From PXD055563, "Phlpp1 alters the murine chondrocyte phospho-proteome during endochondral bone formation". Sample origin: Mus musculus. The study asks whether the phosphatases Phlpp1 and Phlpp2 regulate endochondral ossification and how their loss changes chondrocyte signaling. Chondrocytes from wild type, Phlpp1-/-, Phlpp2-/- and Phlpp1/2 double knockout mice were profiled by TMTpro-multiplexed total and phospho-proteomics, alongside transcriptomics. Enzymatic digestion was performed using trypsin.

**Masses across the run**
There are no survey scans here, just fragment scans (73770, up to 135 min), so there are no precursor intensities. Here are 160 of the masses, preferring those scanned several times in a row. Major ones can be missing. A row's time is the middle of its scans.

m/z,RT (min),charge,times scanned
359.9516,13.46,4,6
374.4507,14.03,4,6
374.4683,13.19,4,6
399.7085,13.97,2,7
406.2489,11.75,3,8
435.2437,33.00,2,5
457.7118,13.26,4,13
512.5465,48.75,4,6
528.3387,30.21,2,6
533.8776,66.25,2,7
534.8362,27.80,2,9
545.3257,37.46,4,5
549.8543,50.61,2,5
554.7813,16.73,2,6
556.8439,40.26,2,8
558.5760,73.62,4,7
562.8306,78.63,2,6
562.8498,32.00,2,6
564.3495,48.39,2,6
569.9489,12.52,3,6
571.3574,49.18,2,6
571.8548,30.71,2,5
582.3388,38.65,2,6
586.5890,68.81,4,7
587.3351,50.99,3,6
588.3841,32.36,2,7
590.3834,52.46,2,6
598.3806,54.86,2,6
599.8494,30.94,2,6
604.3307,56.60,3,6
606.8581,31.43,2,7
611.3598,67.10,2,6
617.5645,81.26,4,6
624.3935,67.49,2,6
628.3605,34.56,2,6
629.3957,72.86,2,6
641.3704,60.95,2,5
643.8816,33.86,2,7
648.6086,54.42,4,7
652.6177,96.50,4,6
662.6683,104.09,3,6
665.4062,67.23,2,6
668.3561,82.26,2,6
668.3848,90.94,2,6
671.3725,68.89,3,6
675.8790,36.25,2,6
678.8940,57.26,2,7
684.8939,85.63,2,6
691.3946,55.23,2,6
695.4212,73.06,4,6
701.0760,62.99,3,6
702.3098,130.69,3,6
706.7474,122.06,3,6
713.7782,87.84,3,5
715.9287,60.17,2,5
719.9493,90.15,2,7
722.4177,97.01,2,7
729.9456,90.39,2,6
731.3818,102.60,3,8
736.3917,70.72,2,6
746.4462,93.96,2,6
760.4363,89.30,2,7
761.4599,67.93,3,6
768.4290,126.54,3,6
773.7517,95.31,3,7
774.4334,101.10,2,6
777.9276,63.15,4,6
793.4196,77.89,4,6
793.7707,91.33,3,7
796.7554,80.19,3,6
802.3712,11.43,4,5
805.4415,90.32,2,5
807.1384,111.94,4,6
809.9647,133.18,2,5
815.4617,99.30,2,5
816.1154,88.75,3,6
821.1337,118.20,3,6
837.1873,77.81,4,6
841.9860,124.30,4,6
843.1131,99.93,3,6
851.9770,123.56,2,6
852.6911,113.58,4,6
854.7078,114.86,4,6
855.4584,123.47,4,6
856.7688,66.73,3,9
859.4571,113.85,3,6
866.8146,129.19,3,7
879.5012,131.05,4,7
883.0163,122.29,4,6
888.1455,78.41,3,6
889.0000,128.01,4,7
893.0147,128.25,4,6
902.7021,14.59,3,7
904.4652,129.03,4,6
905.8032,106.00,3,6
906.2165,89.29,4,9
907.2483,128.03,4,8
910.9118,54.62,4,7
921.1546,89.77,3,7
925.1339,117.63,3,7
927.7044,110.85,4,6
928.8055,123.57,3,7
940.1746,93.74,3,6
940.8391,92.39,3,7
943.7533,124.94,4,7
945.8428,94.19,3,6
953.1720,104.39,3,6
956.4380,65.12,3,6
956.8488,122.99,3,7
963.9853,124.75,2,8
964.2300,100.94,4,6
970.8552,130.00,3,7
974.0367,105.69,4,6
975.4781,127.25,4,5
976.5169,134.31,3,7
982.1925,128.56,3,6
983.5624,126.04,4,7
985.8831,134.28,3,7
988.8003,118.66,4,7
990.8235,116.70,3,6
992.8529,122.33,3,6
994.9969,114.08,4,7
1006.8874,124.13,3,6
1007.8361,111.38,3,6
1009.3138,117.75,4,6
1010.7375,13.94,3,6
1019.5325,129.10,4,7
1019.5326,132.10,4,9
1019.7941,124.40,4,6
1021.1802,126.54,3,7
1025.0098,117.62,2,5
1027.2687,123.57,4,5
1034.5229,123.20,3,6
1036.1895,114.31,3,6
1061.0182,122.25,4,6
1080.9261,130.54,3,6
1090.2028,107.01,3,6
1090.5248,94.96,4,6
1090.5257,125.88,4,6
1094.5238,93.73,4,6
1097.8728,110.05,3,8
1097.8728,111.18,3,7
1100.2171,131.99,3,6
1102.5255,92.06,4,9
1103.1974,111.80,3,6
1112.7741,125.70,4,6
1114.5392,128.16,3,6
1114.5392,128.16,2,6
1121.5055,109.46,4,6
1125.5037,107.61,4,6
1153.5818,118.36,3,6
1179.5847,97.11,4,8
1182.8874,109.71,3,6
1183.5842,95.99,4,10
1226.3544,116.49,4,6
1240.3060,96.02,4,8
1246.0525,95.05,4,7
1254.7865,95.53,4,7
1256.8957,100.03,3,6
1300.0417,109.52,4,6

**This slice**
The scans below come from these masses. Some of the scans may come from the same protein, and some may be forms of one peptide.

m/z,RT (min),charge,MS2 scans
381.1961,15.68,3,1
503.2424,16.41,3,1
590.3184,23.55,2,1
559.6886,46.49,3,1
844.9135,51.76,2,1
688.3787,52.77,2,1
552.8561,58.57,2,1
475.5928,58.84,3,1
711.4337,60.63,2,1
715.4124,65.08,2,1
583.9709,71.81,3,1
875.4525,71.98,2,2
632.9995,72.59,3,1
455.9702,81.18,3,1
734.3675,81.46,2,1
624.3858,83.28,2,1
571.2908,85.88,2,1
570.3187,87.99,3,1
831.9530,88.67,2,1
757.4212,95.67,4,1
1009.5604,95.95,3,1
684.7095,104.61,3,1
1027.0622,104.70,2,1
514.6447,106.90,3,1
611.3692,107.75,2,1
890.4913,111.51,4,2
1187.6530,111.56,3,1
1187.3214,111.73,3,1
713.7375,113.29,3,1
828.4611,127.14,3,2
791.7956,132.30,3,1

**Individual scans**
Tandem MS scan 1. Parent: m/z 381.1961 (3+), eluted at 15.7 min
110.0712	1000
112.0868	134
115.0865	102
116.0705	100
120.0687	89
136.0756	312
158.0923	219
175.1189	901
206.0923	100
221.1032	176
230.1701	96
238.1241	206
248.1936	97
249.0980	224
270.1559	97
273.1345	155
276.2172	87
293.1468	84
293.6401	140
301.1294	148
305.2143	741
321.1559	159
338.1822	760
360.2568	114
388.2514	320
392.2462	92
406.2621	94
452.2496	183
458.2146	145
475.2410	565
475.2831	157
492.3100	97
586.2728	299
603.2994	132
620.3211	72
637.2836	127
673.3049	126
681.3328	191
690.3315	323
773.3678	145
Top hit: none found

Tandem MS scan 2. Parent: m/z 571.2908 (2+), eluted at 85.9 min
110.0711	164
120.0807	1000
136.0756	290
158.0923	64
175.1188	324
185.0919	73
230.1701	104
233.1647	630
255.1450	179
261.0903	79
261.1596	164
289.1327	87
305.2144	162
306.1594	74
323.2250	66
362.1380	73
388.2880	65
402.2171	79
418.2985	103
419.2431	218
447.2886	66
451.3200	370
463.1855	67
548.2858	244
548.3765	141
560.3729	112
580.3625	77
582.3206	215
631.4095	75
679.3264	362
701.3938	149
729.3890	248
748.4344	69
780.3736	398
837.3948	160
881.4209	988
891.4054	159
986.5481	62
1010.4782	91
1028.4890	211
Top hit: no reliable match

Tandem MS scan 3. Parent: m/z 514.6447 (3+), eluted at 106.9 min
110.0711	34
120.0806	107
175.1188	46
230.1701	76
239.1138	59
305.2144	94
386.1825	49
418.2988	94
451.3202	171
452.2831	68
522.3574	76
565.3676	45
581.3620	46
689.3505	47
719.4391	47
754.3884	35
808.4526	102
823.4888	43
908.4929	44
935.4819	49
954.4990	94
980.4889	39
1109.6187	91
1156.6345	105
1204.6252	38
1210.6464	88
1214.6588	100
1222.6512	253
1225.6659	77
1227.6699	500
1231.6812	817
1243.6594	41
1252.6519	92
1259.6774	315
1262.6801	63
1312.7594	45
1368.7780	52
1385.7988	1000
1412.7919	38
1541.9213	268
Top hit: unassigned

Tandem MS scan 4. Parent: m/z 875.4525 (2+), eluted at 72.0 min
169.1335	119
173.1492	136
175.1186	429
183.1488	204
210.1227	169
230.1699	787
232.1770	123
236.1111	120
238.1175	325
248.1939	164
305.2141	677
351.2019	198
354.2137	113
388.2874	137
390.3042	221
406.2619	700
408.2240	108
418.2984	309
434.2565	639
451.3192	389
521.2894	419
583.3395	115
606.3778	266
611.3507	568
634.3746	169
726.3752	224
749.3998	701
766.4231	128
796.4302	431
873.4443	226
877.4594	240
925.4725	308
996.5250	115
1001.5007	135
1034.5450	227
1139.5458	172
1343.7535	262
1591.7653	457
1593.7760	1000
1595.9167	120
Top hit: (tmtpro)-ESLDQFDC(cam)K(tmtpro)
P(correct): 0.99
Peak assignments:
749.3998	b4
406.2619	a1
305.2141	cleaved tag
434.2565	b1
611.3507	y2
521.2894	b2
451.3192	y1
606.3778	a3
877.4594	b5
873.4443	y4
726.3752	y3
1139.5458	b7
634.3746	b3
1001.5007	y5

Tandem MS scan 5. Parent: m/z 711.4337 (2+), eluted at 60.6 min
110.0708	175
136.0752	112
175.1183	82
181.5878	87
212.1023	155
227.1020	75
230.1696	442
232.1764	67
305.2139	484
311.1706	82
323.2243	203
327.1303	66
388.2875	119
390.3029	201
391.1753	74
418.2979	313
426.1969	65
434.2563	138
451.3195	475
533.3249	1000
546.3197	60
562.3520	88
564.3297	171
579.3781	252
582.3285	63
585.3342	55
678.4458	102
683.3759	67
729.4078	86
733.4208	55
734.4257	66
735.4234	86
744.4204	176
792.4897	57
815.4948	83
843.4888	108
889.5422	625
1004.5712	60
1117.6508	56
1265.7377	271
Top hit: (tmtpro)-LDPNVQK(tmtpro)
P(correct): 0.99
Peak assignments:
533.3249	b2
889.5422	y5
305.2139	cleaved tag
451.3195	y1
418.2979	b1
579.3781	y2
390.3029	a1
744.4204	b4
212.1023	internal PN
843.4888	b5
678.4458	y3
562.3520	y2-NH3
815.4948	a5
311.1706	internal PNV
327.1303	internal DPN
426.1969	internal DPNV
1004.5712	y6
792.4897	y4

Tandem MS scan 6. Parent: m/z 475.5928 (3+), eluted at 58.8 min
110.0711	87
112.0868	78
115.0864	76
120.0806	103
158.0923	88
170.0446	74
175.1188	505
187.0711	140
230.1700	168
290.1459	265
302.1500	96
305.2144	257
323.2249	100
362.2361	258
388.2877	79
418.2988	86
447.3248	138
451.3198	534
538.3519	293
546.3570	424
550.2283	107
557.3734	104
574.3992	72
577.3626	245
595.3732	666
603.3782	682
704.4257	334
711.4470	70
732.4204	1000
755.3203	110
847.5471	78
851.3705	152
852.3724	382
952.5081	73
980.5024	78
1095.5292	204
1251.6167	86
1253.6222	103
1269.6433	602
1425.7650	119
Top hit: (tmtpro)-LRPGFMEDR
P(correct): 0.99
Peak assignments:
175.1188	y1
290.1459	y2
305.2144	cleaved tag
851.3705	y7
550.2283	y4
557.3734	b2-NH3
120.0806	imm. F
158.0923	y1-NH3
418.2988	b1
112.0868	imm. R-NH3
574.3992	b2
711.4470	b4-NH3

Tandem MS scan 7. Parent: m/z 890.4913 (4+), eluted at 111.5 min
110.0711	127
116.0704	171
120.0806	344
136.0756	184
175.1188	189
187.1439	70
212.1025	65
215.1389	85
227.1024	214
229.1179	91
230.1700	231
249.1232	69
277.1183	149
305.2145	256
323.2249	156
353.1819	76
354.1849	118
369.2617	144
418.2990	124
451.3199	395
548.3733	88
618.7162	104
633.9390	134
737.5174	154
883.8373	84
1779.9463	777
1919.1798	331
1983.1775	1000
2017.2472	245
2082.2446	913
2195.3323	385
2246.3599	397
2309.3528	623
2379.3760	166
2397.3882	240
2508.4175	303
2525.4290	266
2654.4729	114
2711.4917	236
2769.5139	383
Top hit: (tmtpro)-K(tmtpro)PK(tmtpro)PM(ox)LETEVLDSEEGGLATIFEP
P(correct): 0.90
Peak assignments:
1983.1775	b9
2082.2446	b10
2246.3599	b12-CH4SO
2195.3323	b11
2769.5139	b17
120.0806	imm. F
1919.1798	b9-CH4SO
2508.4175	b14-H2O
305.2145	cleaved tag
2397.3882	b13
227.1024	y2-H2O
116.0704	y1
2379.3760	b13-H2O
737.5174	b1
277.1183	internal FE
369.2617	b1^2
633.9390	b3^2
618.7162	b8^3
229.1179	internal EV
215.1389	internal TI
187.1439	internal TI-CO
249.1232	internal FE-CO

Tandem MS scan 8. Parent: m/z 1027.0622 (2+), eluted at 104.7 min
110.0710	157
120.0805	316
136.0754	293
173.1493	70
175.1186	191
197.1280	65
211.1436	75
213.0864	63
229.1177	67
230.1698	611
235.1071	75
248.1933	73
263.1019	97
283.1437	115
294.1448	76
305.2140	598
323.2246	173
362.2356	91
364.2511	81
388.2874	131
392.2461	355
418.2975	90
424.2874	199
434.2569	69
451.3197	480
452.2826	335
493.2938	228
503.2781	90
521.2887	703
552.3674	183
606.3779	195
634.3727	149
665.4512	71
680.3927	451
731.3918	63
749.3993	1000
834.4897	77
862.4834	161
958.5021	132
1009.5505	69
Top hit: (tmtpro)-FLDYNLSDDITK(tmtpro) via the M+1 peak
P(correct): 0.65
Peak assignments:
305.2140	cleaved tag
451.3197	y1
680.3927	b3
452.2826	b1
120.0805	imm. F
136.0754	imm. Y
424.2874	a1
552.3674	y2
665.4512	y3

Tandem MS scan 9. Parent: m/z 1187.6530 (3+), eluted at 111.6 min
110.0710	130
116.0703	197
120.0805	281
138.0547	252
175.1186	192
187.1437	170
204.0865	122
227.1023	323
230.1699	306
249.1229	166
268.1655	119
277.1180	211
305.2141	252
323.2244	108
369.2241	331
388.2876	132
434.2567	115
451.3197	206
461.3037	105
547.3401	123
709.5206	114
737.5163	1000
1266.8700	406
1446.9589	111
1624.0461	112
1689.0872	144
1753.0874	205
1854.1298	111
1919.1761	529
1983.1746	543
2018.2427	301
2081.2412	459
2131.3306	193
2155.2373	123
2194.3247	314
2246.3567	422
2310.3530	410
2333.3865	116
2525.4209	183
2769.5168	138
Top hit: (tmtpro)-K(tmtpro)PK(tmtpro)PM(ox)LETEVLDSEEGGLATIFEP via the M+2 peak
P(correct): 0.70
Other candidates: (tmtpro)-K(tmtpro)PK(tmtpro)P(ox)MLETEVLDSEEGGLATIFEP via the M+2 peak (confidence 0.20)
Positional isomers that this scan does not fully resolve.
Peak assignments (top candidate):
737.5163	b1
1983.1746	b9
1919.1761	b9-CH4SO
2246.3567	b12-CH4SO
2310.3530	b12
1266.8700	b3
227.1023	y2-H2O
2018.2427	b10-CH4SO
120.0805	imm. F
305.2141	cleaved tag
1753.0874	b7
116.0703	y1
2131.3306	b11-CH4SO
1689.0872	b7-CH4SO
2769.5168	b17
2333.3865	b13-CH4SO
709.5206	a1
1624.0461	b6
1854.1298	b8
1446.9589	b5-CH4SO

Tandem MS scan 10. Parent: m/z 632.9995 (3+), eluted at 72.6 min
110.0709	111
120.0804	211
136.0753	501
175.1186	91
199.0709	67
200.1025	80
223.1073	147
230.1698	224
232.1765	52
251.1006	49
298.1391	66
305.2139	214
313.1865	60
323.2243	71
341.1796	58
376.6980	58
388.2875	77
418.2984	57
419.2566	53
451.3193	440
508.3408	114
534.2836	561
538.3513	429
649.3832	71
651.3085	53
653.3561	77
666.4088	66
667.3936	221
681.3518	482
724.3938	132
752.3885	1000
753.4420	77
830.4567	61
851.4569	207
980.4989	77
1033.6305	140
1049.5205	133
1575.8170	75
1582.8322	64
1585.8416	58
Top hit: (tmtpro)-NDFAVESYESK(tmtpro)
P(correct): 0.99
Peak assignments:
752.3885	b4
534.2836	b2
136.0753	imm. Y
681.3518	b3
451.3193	y1
538.3513	y2
667.3936	y3
305.2139	cleaved tag
120.0804	imm. F
851.4569	b5
223.1073	internal SY-CO
1049.5205	b7-H2O
724.3938	a4
653.3561	a3
980.4989	b6
649.3832	y3-H2O
830.4567	y4
419.2566	b1
251.1006	internal SY

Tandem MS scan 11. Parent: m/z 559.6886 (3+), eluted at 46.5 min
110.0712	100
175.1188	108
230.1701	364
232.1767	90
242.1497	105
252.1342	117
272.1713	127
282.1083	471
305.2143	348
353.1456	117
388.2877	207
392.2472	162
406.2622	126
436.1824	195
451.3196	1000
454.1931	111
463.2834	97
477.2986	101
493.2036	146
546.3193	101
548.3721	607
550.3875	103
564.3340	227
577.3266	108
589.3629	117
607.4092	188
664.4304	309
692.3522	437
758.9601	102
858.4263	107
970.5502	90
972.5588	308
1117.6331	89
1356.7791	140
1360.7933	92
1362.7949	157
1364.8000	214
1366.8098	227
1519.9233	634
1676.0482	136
Top hit: (tmtpro)-TAYGK(tmtpro)PK(tmtpro)
P(correct): 0.98
Peak assignments:
451.3196	y1
548.3721	y2
305.2143	cleaved tag
406.2622	b1
477.2986	b2

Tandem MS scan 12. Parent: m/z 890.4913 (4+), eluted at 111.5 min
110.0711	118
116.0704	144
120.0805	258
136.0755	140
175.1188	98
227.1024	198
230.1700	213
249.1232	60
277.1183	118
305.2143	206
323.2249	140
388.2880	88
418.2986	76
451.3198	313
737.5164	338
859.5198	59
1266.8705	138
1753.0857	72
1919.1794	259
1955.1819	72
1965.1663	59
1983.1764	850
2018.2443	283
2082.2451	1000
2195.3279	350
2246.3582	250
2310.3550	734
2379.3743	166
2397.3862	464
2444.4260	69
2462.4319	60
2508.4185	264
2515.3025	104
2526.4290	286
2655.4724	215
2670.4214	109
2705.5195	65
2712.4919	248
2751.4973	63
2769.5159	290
The same precursor as scan 7 and at about the same time. Shared peaks include scan 7's b1, b9, b10, b11, b13, b17 and y1.
Top hit: (tmtpro)-K(tmtpro)PK(tmtpro)PM(ox)LETEVLDSEEGGLATIFEP
P(correct): 0.99
Peak assignments:
2082.2451	b10
1983.1764	b9
2310.3550	b12
2397.3862	b13
2195.3279	b11
737.5164	b1
2769.5159	b17
2526.4290	b14
2018.2443	b10-CH4SO
2508.4185	b14-H2O
1919.1794	b9-CH4SO
120.0805	imm. F
2246.3582	b12-CH4SO
2712.4919	b16
2655.4724	b15
305.2143	cleaved tag
227.1024	y2-H2O
2379.3743	b13-H2O
116.0704	y1
1266.8705	b3
277.1183	internal FE
1955.1819	a9
1753.0857	b7
2705.5195	b17-CH4SO
2751.4973	b17-H2O
2462.4319	b14-CH4SO
249.1232	internal FE-CO
1965.1663	b9-H2O

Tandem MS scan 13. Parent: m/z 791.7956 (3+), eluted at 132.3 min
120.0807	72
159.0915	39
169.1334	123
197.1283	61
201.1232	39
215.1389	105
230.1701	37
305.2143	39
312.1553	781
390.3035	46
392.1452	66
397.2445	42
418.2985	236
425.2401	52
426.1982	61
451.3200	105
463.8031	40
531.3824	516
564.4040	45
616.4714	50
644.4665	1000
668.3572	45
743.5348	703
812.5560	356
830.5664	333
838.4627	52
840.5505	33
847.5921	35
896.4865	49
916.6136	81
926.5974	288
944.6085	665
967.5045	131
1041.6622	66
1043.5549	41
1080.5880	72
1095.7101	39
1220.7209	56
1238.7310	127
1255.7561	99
Top hit: (tmtpro)-FTDVAEIPAWVYLLK(tmtpro)
P(correct): 0.90
Peak assignments:
967.5045	b6
451.3200	y1
1080.5880	b7
120.0807	imm. F
838.4627	b5
668.3572	b3
564.4040	y2
159.0915	imm. W
305.2143	cleaved tag
840.5505	y4

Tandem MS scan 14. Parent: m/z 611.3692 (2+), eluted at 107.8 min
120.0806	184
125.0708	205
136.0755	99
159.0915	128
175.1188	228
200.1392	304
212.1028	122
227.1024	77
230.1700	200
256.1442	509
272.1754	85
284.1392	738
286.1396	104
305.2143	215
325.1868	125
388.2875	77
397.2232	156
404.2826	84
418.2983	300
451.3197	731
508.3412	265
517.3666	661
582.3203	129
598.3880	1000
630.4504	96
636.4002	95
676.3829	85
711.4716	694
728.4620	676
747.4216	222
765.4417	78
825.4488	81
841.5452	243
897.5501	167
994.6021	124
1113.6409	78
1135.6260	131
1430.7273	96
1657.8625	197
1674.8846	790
Top hit: NLPWLFK(tmtpro)
P(correct): 0.99
Peak assignments:
598.3880	y2
451.3197	y1
711.4716	y3
200.1392	a2
305.2143	cleaved tag
120.0806	imm. F
897.5501	y4
397.2232	internal LPW
159.0915	imm. W
325.1868	b3
994.6021	y5

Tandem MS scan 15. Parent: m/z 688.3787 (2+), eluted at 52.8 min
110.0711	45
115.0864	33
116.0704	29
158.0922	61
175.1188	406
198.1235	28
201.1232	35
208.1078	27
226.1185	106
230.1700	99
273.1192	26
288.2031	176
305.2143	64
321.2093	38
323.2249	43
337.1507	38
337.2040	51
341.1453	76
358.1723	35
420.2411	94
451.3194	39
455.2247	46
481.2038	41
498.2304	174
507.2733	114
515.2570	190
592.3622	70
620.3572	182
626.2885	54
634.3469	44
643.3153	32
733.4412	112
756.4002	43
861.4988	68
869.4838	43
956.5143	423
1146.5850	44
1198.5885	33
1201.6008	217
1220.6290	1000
Top hit: (tmtpro)-DSLIQPQDR
P(correct): 0.99
Peak assignments:
956.5143	y8
175.1188	y1
515.2570	y4
620.3572	b3
498.2304	y4-NH3
507.2733	b2
733.4412	b4
226.1185	internal QP
420.2411	b1
341.1453	internal PQD
592.3622	a3
861.4988	b5
305.2143	cleaved tag
158.0922	y1-NH3
626.2885	y5-NH3
869.4838	y7
756.4002	y6
201.1232	internal SL
643.3153	y5
198.1235	internal QP-CO
273.1192	y2-NH3

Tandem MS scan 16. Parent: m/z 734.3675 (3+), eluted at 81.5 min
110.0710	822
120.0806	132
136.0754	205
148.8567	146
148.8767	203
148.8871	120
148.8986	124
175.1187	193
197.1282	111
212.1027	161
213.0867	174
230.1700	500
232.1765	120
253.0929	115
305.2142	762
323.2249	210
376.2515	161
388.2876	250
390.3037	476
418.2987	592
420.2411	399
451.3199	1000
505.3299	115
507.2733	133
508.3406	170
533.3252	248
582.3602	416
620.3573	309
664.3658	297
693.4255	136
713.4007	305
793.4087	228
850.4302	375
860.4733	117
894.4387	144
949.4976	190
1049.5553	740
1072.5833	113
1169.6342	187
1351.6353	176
Top hit: (tmtpro)-DIMEGVTADDHMMK(tmtpro)
P(correct): 0.99
Peak assignments:
451.3199	y1
110.0710	imm. H
305.2142	cleaved tag
582.3602	y2
420.2411	b1
850.4302	b5
713.4007	y3
664.3658	b3
533.3252	b2
793.4087	b4
949.4976	b6
1351.6353	b10
505.3299	a2
253.0929	internal DH

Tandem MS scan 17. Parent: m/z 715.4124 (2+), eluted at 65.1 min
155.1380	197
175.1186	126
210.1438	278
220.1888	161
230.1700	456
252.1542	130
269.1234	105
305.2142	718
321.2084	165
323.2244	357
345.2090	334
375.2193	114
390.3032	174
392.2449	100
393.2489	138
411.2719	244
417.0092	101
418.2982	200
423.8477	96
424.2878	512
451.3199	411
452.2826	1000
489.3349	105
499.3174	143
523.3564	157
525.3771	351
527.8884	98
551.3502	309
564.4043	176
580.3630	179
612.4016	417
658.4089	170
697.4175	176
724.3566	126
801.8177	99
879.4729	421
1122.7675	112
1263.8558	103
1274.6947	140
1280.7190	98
Top hit: (tmtpro)-FVPSDEK(tmtpro)
P(correct): 0.35
Peak assignments:
452.2826	b1
305.2142	cleaved tag
424.2878	a1
879.4729	y5
451.3199	y1
551.3502	b2
580.3630	y2
523.3564	a2

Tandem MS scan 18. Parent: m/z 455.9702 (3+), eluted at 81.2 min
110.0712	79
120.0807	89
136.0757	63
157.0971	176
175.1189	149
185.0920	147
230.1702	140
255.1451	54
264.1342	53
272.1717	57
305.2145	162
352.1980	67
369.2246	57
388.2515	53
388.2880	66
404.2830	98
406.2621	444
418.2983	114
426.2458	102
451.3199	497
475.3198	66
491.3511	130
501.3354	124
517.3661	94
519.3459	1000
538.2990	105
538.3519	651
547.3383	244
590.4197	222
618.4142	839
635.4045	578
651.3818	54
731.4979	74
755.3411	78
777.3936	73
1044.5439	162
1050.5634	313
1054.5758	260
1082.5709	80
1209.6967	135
Top hit: (tmtpro)-TLVIPSK(tmtpro)
P(correct): 0.99
Peak assignments:
519.3459	b2
618.4142	b3
538.3519	y2
635.4045	y3
451.3199	y1
406.2621	b1
590.4197	a3
157.0971	internal PS-CO
305.2145	cleaved tag
185.0920	internal PS
491.3511	a2
501.3354	b2-H2O
731.4979	b4

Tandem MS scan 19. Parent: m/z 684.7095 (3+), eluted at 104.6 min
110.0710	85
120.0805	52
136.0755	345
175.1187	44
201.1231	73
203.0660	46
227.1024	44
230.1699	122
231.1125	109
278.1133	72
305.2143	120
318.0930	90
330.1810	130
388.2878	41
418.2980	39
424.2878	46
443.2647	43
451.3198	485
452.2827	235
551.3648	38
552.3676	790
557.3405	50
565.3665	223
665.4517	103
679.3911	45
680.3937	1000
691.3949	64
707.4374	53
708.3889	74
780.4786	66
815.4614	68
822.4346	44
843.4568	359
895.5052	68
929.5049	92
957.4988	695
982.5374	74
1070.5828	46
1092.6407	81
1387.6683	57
Top hit: (tmtpro)-FLDYNLSDDITK(tmtpro)
P(correct): 0.99
Peak assignments:
680.3937	b3
552.3676	y2
957.4988	b5
451.3198	y1
843.4568	b4
136.0755	imm. Y
452.2827	b1
565.3665	b2
305.2143	cleaved tag
665.4517	y3
929.5049	a5
318.0930	internal SDD
982.5374	y6
201.1231	internal LS
278.1133	internal YN
895.5052	y5
815.4614	a4
780.4786	y4
1387.6683	b9
120.0805	imm. F
203.0660	internal SD
424.2878	a1
1070.5828	b6

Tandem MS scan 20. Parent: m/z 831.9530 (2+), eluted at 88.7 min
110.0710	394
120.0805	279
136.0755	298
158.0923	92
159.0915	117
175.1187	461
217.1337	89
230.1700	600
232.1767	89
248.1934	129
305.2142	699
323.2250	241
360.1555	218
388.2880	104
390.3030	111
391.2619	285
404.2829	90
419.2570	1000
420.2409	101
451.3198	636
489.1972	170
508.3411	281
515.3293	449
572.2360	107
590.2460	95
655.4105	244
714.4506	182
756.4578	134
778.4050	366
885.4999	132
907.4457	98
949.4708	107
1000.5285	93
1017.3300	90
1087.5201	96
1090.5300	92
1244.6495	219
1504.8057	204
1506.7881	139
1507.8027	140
Top hit: (tmtpro)-NPFDETFGK(tmtpro)
P(correct): 0.99
Peak assignments:
419.2570	b1
305.2142	cleaved tag
451.3198	y1
778.4050	b4
391.2619	a1
508.3411	y2
120.0805	imm. F
655.4105	y3
1244.6495	y8
360.1555	internal PFD
489.1972	internal PFDE
756.4578	y4
885.4999	y5
907.4457	b5
590.2460	internal PFDET
1000.5285	y6

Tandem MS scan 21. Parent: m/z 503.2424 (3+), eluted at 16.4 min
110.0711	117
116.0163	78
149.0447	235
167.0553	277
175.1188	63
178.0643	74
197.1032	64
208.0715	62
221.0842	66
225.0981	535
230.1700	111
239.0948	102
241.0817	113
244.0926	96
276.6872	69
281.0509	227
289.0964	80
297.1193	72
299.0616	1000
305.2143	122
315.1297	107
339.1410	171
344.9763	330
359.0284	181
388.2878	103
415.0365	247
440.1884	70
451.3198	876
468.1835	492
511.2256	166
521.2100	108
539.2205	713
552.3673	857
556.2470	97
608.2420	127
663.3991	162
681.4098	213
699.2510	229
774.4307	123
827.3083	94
Top hit: SHNEAC(cam)QETK(tmtpro)
P(correct): 0.99
Peak assignments:
451.3198	y1
552.3673	y2
539.2205	b5
225.0981	b2
468.1835	b4
699.2510	b6
681.4098	y3
339.1410	b3
511.2256	a5
663.3991	y3-H2O
305.2143	cleaved tag
110.0711	imm. H
521.2100	b5-H2O
315.1297	internal NEA
244.0926	internal NE
827.3083	b7
289.0964	internal C(cam)Q
297.1193	internal NEA-H2O
440.1884	a4
276.6872	y2^2
197.1032	a2

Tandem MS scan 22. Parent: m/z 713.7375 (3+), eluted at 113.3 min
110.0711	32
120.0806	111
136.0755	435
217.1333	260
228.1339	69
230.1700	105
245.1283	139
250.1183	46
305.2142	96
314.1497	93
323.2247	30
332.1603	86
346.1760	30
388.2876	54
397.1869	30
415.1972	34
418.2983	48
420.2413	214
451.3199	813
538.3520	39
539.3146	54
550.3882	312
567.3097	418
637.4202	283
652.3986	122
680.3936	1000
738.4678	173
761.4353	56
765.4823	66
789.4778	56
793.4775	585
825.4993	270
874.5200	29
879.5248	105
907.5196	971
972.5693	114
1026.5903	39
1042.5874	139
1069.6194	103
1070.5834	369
Top hit: (tmtpro)-DFLLNYPFSTSVK(tmtpro)
P(correct): 0.99
Peak assignments:
680.3936	b3
907.5196	b5
451.3199	y1
793.4775	b4
136.0755	imm. Y
567.3097	b2
1070.5834	b6
550.3882	y2
637.4202	y3
825.4993	y5
217.1333	internal PF-CO
420.2413	b1
738.4678	y4
245.1283	internal PF
1042.5874	a6
652.3986	a3
972.5693	y6
120.0806	imm. F
879.5248	a5
1069.6194	y7
305.2142	cleaved tag
314.1497	internal PFS-H2O
332.1603	internal PFS
228.1339	internal LN
765.4823	a4
539.3146	a2

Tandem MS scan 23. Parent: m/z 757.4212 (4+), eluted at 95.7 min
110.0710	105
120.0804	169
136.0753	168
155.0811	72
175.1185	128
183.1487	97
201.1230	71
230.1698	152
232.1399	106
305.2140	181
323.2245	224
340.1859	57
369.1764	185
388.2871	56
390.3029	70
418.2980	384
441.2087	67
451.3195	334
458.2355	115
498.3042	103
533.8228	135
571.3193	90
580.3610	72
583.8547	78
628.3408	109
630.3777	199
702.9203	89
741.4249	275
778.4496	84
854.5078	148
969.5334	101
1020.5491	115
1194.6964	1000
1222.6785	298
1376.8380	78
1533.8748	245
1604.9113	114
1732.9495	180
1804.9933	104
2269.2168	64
Top hit: (tmtpro)-EK(tmtpro)EAQPLEAEAPGVDLGILPEGR
P(correct): 0.99
Peak assignments:
1194.6964	b5
1222.6785	y12
741.4249	y7
1533.8748	b8
369.1764	internal AEAP
305.2140	cleaved tag
854.5078	y8
533.8228	b4^2
175.1185	y1
458.2355	y4
1604.9113	b9
232.1399	y2
1804.9933	b11
498.3042	b3^2
969.5334	y9
571.3193	y5
702.9203	b7^2
155.0811	internal PG
441.2087	y4-NH3
2269.2168	b16-NH3
340.1859	internal PLE

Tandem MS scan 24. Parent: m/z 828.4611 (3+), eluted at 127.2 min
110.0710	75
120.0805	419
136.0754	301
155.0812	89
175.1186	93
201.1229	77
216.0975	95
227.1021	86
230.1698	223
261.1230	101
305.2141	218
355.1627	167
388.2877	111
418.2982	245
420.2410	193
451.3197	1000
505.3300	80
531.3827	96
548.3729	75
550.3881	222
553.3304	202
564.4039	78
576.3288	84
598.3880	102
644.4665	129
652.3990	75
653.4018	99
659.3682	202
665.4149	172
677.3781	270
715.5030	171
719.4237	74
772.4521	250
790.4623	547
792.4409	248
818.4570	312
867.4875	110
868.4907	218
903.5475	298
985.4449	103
Top hit: (tmtpro)-N(deam)GLSLISQVFYYQDVK(tmtpro)
P(correct): 0.90
Peak assignments:
451.3197	y1
790.4623	b5
120.0805	imm. F
136.0754	imm. Y
903.5475	b6
677.3781	b4
772.4521	b5-H2O
550.3881	y2
305.2141	cleaved tag
659.3682	b4-H2O
420.2410	b1
665.4149	y3
216.0975	internal SQ
201.1229	internal LS

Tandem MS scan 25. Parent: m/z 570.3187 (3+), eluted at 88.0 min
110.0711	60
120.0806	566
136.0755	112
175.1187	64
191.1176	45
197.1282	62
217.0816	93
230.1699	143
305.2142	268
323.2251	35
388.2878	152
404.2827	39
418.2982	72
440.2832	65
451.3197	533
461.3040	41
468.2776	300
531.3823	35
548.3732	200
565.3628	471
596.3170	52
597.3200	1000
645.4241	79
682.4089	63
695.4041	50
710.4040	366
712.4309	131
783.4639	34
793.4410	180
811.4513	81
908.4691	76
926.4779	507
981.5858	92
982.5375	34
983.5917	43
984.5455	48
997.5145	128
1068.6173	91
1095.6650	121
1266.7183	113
Top hit: (tmtpro)-YELTDAFNK(tmtpro)
P(correct): 0.99
Peak assignments:
597.3200	b2
120.0806	imm. F
451.3197	y1
926.4779	b5
565.3628	y2
710.4040	b3
468.2776	b1
305.2142	cleaved tag
793.4410	b4-H2O
712.4309	y3
997.5145	b6
136.0755	imm. Y
217.0816	internal TD
811.4513	b4
908.4691	b5-H2O
440.2832	a1
682.4089	a3
695.4041	y3-NH3
783.4639	y4

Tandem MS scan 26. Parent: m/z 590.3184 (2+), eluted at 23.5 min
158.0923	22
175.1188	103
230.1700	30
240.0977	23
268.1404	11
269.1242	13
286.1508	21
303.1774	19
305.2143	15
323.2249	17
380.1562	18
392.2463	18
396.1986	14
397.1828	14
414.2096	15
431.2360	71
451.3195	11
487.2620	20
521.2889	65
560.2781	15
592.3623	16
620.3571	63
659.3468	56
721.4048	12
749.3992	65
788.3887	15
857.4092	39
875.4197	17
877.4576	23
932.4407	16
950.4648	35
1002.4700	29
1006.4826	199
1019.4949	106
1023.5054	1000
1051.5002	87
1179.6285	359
Top hit: (tmtpro)-SEVEQQR
P(correct): 0.99
Peak assignments:
1179.6285	p
175.1188	y1
431.2360	y3
749.3992	b4
521.2889	b2
620.3571	b3
659.3468	y5
877.4576	b5
158.0923	y1-NH3
286.1508	y2-NH3
303.1774	y2
392.2463	b1
592.3623	a3
305.2143	cleaved tag
414.2096	y3-NH3
788.3887	y6
560.2781	y4
721.4048	a4

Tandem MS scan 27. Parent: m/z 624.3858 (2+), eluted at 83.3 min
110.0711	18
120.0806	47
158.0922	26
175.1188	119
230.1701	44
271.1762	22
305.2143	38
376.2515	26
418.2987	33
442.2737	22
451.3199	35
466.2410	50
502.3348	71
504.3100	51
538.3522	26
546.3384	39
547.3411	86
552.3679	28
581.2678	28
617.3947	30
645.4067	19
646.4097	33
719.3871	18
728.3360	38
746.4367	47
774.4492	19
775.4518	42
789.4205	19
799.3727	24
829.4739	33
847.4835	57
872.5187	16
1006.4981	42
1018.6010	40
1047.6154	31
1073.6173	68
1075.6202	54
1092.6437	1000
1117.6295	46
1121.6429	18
Top hit: (tmtpro)-AQLETILR
P(correct): 0.99
Peak assignments:
175.1188	y1
502.3348	y4
847.4835	b5
504.3100	b2
746.4367	b4
305.2143	cleaved tag
829.4739	b5-H2O
617.3947	b3
376.2515	b1
158.0922	y1-NH3
271.1762	y2-NH3
872.5187	y7

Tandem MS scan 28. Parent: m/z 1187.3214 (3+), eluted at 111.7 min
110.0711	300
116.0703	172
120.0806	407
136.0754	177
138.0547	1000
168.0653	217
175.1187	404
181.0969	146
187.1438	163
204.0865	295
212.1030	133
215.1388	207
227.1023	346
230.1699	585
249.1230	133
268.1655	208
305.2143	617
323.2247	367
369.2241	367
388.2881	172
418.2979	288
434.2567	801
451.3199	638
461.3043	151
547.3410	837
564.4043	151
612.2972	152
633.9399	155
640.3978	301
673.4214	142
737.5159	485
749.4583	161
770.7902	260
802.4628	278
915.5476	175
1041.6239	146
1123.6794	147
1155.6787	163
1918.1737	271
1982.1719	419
Top hit: (tmtpro)-K(tmtpro)PK(tmtpro)PM(ox)LETEVLDSEEGGLATIFEP via the M+1 peak
P(correct): 0.45
Other candidates: (tmtpro)-K(tmtpro)PK(tmtpro)P(ox)MLETEVLDSEEGGLATIFEP via the M+1 peak (confidence 0.10)
Positional isomers that this scan does not fully resolve.
Peak assignments (top candidate):
305.2143	cleaved tag
737.5159	b1
120.0806	imm. F
227.1023	y2-H2O
116.0703	y1
1155.6787	b12^2
633.9399	b3^2
1041.6239	b10^2

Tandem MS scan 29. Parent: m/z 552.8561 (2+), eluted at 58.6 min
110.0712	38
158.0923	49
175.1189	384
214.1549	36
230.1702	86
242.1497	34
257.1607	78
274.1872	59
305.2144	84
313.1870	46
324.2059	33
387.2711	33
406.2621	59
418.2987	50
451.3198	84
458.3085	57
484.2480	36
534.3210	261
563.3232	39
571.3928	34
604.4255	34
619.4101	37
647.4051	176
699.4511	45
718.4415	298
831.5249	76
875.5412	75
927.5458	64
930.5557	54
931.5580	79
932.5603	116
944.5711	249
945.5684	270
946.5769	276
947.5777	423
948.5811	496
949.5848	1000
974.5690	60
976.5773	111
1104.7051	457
Top hit: (tmtpro)-TQIAIVR
P(correct): 0.99
Peak assignments:
1104.7051	p
175.1189	y1
718.4415	b4
534.3210	b2
647.4051	b3
305.2144	cleaved tag
257.1607	y2-NH3
831.5249	b5
274.1872	y2
406.2621	b1
458.3085	y4
158.0923	y1-NH3
313.1870	internal QIA
699.4511	y6
619.4101	a3
571.3928	y5
387.2711	y3

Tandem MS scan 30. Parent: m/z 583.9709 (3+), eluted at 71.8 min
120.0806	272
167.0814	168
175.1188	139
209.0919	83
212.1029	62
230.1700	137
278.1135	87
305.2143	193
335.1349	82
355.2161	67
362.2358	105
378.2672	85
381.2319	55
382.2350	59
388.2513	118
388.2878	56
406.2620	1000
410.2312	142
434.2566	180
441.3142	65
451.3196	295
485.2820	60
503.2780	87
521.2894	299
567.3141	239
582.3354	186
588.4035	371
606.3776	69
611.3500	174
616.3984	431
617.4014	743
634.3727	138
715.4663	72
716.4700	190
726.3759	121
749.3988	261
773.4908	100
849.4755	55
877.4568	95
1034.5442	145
The same neutral mass as scan 4, in a different charge state and at about the same time. Shared peaks include scan 4's b1, b2, b3, b4, b5, y1, y2 and y3.
Top hit: (tmtpro)-ESLDQFDC(cam)K(tmtpro)
P(correct): 0.99
Peak assignments:
406.2620	a1
521.2894	b2
451.3196	y1
120.0806	imm. F
749.3988	b4
305.2143	cleaved tag
434.2566	b1
611.3500	y2
634.3727	b3
726.3759	y3
877.4568	b5
503.2780	b2-H2O
606.3776	a3

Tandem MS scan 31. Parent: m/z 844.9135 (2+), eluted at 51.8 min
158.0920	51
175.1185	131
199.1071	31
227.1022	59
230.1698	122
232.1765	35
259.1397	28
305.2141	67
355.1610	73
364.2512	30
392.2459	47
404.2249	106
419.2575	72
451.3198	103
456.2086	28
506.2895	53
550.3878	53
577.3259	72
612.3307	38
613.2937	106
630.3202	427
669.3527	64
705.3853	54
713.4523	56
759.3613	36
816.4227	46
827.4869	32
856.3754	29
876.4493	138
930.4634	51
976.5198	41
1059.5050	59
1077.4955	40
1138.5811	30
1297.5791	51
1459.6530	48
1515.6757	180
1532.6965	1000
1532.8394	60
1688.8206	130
Top hit: (tmtpro)-SGYGFNEPEQTR
P(correct): 0.99
Peak assignments:
630.3202	y5
175.1185	y1
1688.8206	p
404.2249	y3
613.2937	y5-NH3
355.1610	internal PEQ
305.2141	cleaved tag
669.3527	b4
1059.5050	b7
158.0920	y1-NH3
1297.5791	y11
930.4634	b6
392.2459	b1
816.4227	b5
1077.4955	y9
612.3307	b3
759.3613	y6
364.2512	a1
856.3754	y7-NH3
456.2086	internal PEQT
259.1397	y2-NH3
Looks chimeric with: (tmtpro)-NSAQGNVYVK(tmtpro) (2+), giving y1 451.3198, b2 506.2895, y2 550.3878, b3 577.3259, b4 705.3853, y3 713.4523, b6 876.4493, b8 1138.5811

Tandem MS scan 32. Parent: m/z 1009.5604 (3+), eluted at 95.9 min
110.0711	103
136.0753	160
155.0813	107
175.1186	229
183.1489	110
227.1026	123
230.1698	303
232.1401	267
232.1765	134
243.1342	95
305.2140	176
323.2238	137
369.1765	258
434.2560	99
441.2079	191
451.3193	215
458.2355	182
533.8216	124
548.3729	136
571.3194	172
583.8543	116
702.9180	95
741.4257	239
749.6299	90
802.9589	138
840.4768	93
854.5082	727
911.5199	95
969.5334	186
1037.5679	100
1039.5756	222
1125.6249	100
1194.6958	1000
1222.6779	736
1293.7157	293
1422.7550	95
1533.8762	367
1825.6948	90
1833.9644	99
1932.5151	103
The same neutral mass as scan 23, in a different charge state and at about the same time. Shared peaks include that scan's y1, y2, y4, y5, y7, y8, y9 and y12.
Top hit: (tmtpro)-EK(tmtpro)EAQPLEAEAPGVDLGILPEGR
P(correct): 0.99
Peak assignments:
1194.6958	b5
1222.6779	y12
854.5082	y8
1533.8762	b8
1293.7157	y13
232.1401	y2
369.1765	internal AEAP
741.4257	y7
175.1186	y1
441.2079	y4-NH3
969.5334	y9
458.2355	y4
305.2140	cleaved tag
571.3194	y5
802.9589	b9^2
533.8216	b4^2
227.1026	internal PE
155.0813	internal PG
1125.6249	y11
434.2560	b1
1422.7550	y14
243.1342	internal LE
702.9180	b7^2

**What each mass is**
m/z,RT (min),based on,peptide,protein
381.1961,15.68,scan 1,not assigned,-
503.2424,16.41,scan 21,SHNEAC(cam)QETK(tmtpro),Lemd3
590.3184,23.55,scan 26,(tmtpro)-SEVEQQR,Niban1
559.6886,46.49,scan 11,(tmtpro)-TAYGK(tmtpro)PK(tmtpro),Lemd3
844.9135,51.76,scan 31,(tmtpro)-SGYGFNEPEQTR,Znf326
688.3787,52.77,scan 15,(tmtpro)-DSLIQPQDR,Lemd3
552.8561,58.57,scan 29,(tmtpro)-TQIAIVR,Xpo5
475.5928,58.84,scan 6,(tmtpro)-LRPGFMEDR,Znf326
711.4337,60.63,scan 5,(tmtpro)-LDPNVQK(tmtpro),Cdc73
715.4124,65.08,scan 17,(tmtpro)-FVPSDEK(tmtpro) (only a guess),"Cdc73, if the peptide is right"
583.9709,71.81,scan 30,(tmtpro)-ESLDQFDC(cam)K(tmtpro),Xpo5
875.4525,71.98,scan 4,(tmtpro)-ESLDQFDC(cam)K(tmtpro),Xpo5
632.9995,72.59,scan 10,(tmtpro)-NDFAVESYESK(tmtpro),Niban1
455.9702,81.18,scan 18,(tmtpro)-TLVIPSK(tmtpro),Lemd3
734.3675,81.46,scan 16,(tmtpro)-DIMEGVTADDHMMK(tmtpro),Znf326
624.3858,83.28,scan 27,(tmtpro)-AQLETILR,Eps15l1
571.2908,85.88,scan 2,not assigned,-
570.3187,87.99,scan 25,(tmtpro)-YELTDAFNK(tmtpro),Ubr1
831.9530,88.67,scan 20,(tmtpro)-NPFDETFGK(tmtpro),Lemd3
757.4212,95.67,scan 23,(tmtpro)-EK(tmtpro)EAQPLEAEAPGVDLGILPEGR,Niban1
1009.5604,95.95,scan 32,(tmtpro)-EK(tmtpro)EAQPLEAEAPGVDLGILPEGR,Niban1
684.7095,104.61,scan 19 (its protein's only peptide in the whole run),(tmtpro)-FLDYNLSDDITK(tmtpro),Mcmbp (rests on one peptide)
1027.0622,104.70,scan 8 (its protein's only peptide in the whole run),(tmtpro)-FLDYNLSDDITK(tmtpro) via the M+1 peak (uncertain),"Mcmbp, if the peptide is right (rests on one peptide)"
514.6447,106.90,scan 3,not assigned,-
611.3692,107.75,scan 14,NLPWLFK(tmtpro),Xpo5
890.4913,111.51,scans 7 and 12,(tmtpro)-K(tmtpro)PK(tmtpro)PM(ox)LETEVLDSEEGGLATIFEP,Xpo5
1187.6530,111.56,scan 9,(tmtpro)-K(tmtpro)PK(tmtpro)PM(ox)LETEVLDSEEGGLATIFEP via the M+2 peak (site uncertain),Xpo5
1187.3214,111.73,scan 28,(tmtpro)-K(tmtpro)PK(tmtpro)PM(ox)LETEVLDSEEGGLATIFEP via the M+1 peak (only a guess),"Xpo5, if the peptide is right"
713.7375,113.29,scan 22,(tmtpro)-DFLLNYPFSTSVK(tmtpro),Prss23
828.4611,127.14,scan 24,(tmtpro)-N(deam)GLSLISQVFYYQDVK(tmtpro),Ubr1
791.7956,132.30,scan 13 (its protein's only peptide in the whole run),(tmtpro)-FTDVAEIPAWVYLLK(tmtpro),Lrrc8d (rests on one peptide)

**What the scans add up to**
- Scans 4, 7, 9, 12, 14, 29 and 30: 4 peptides of Exportin-5 (Xpo5, Q924C1). These scans cover residues 58-64, 1124-1132 and 1174-1204 of its 1204 residues. Scan 28 may belong here too.
- Scans 6, 16 and 31: 3 peptides of DBIRD complex subunit ZNF326 (Znf326, O88291). These scans cover residues 91-102, 141-149 and 388-401 of its 580 residues.
- Scans 10, 23, 26 and 32: 3 peptides of Protein Niban 1 (Niban1, Q3UW53). These scans cover residues 46-52, 95-105 and 763-785 of its 926 residues.
- Scans 11, 15, 18, 20 and 21: 5 peptides of Inner nuclear membrane protein Man1 (Lemd3, Q9WU40). These scans cover residues 450-456, 520-528, 689-698, 711-719 and 767-773 of its 921 residues.
- Scans 24 and 25: 2 peptides of E3 ubiquitin-protein ligase UBR1 (Ubr1, O70481). These scans cover residues 667-682 and 715-723 of its 1757 residues.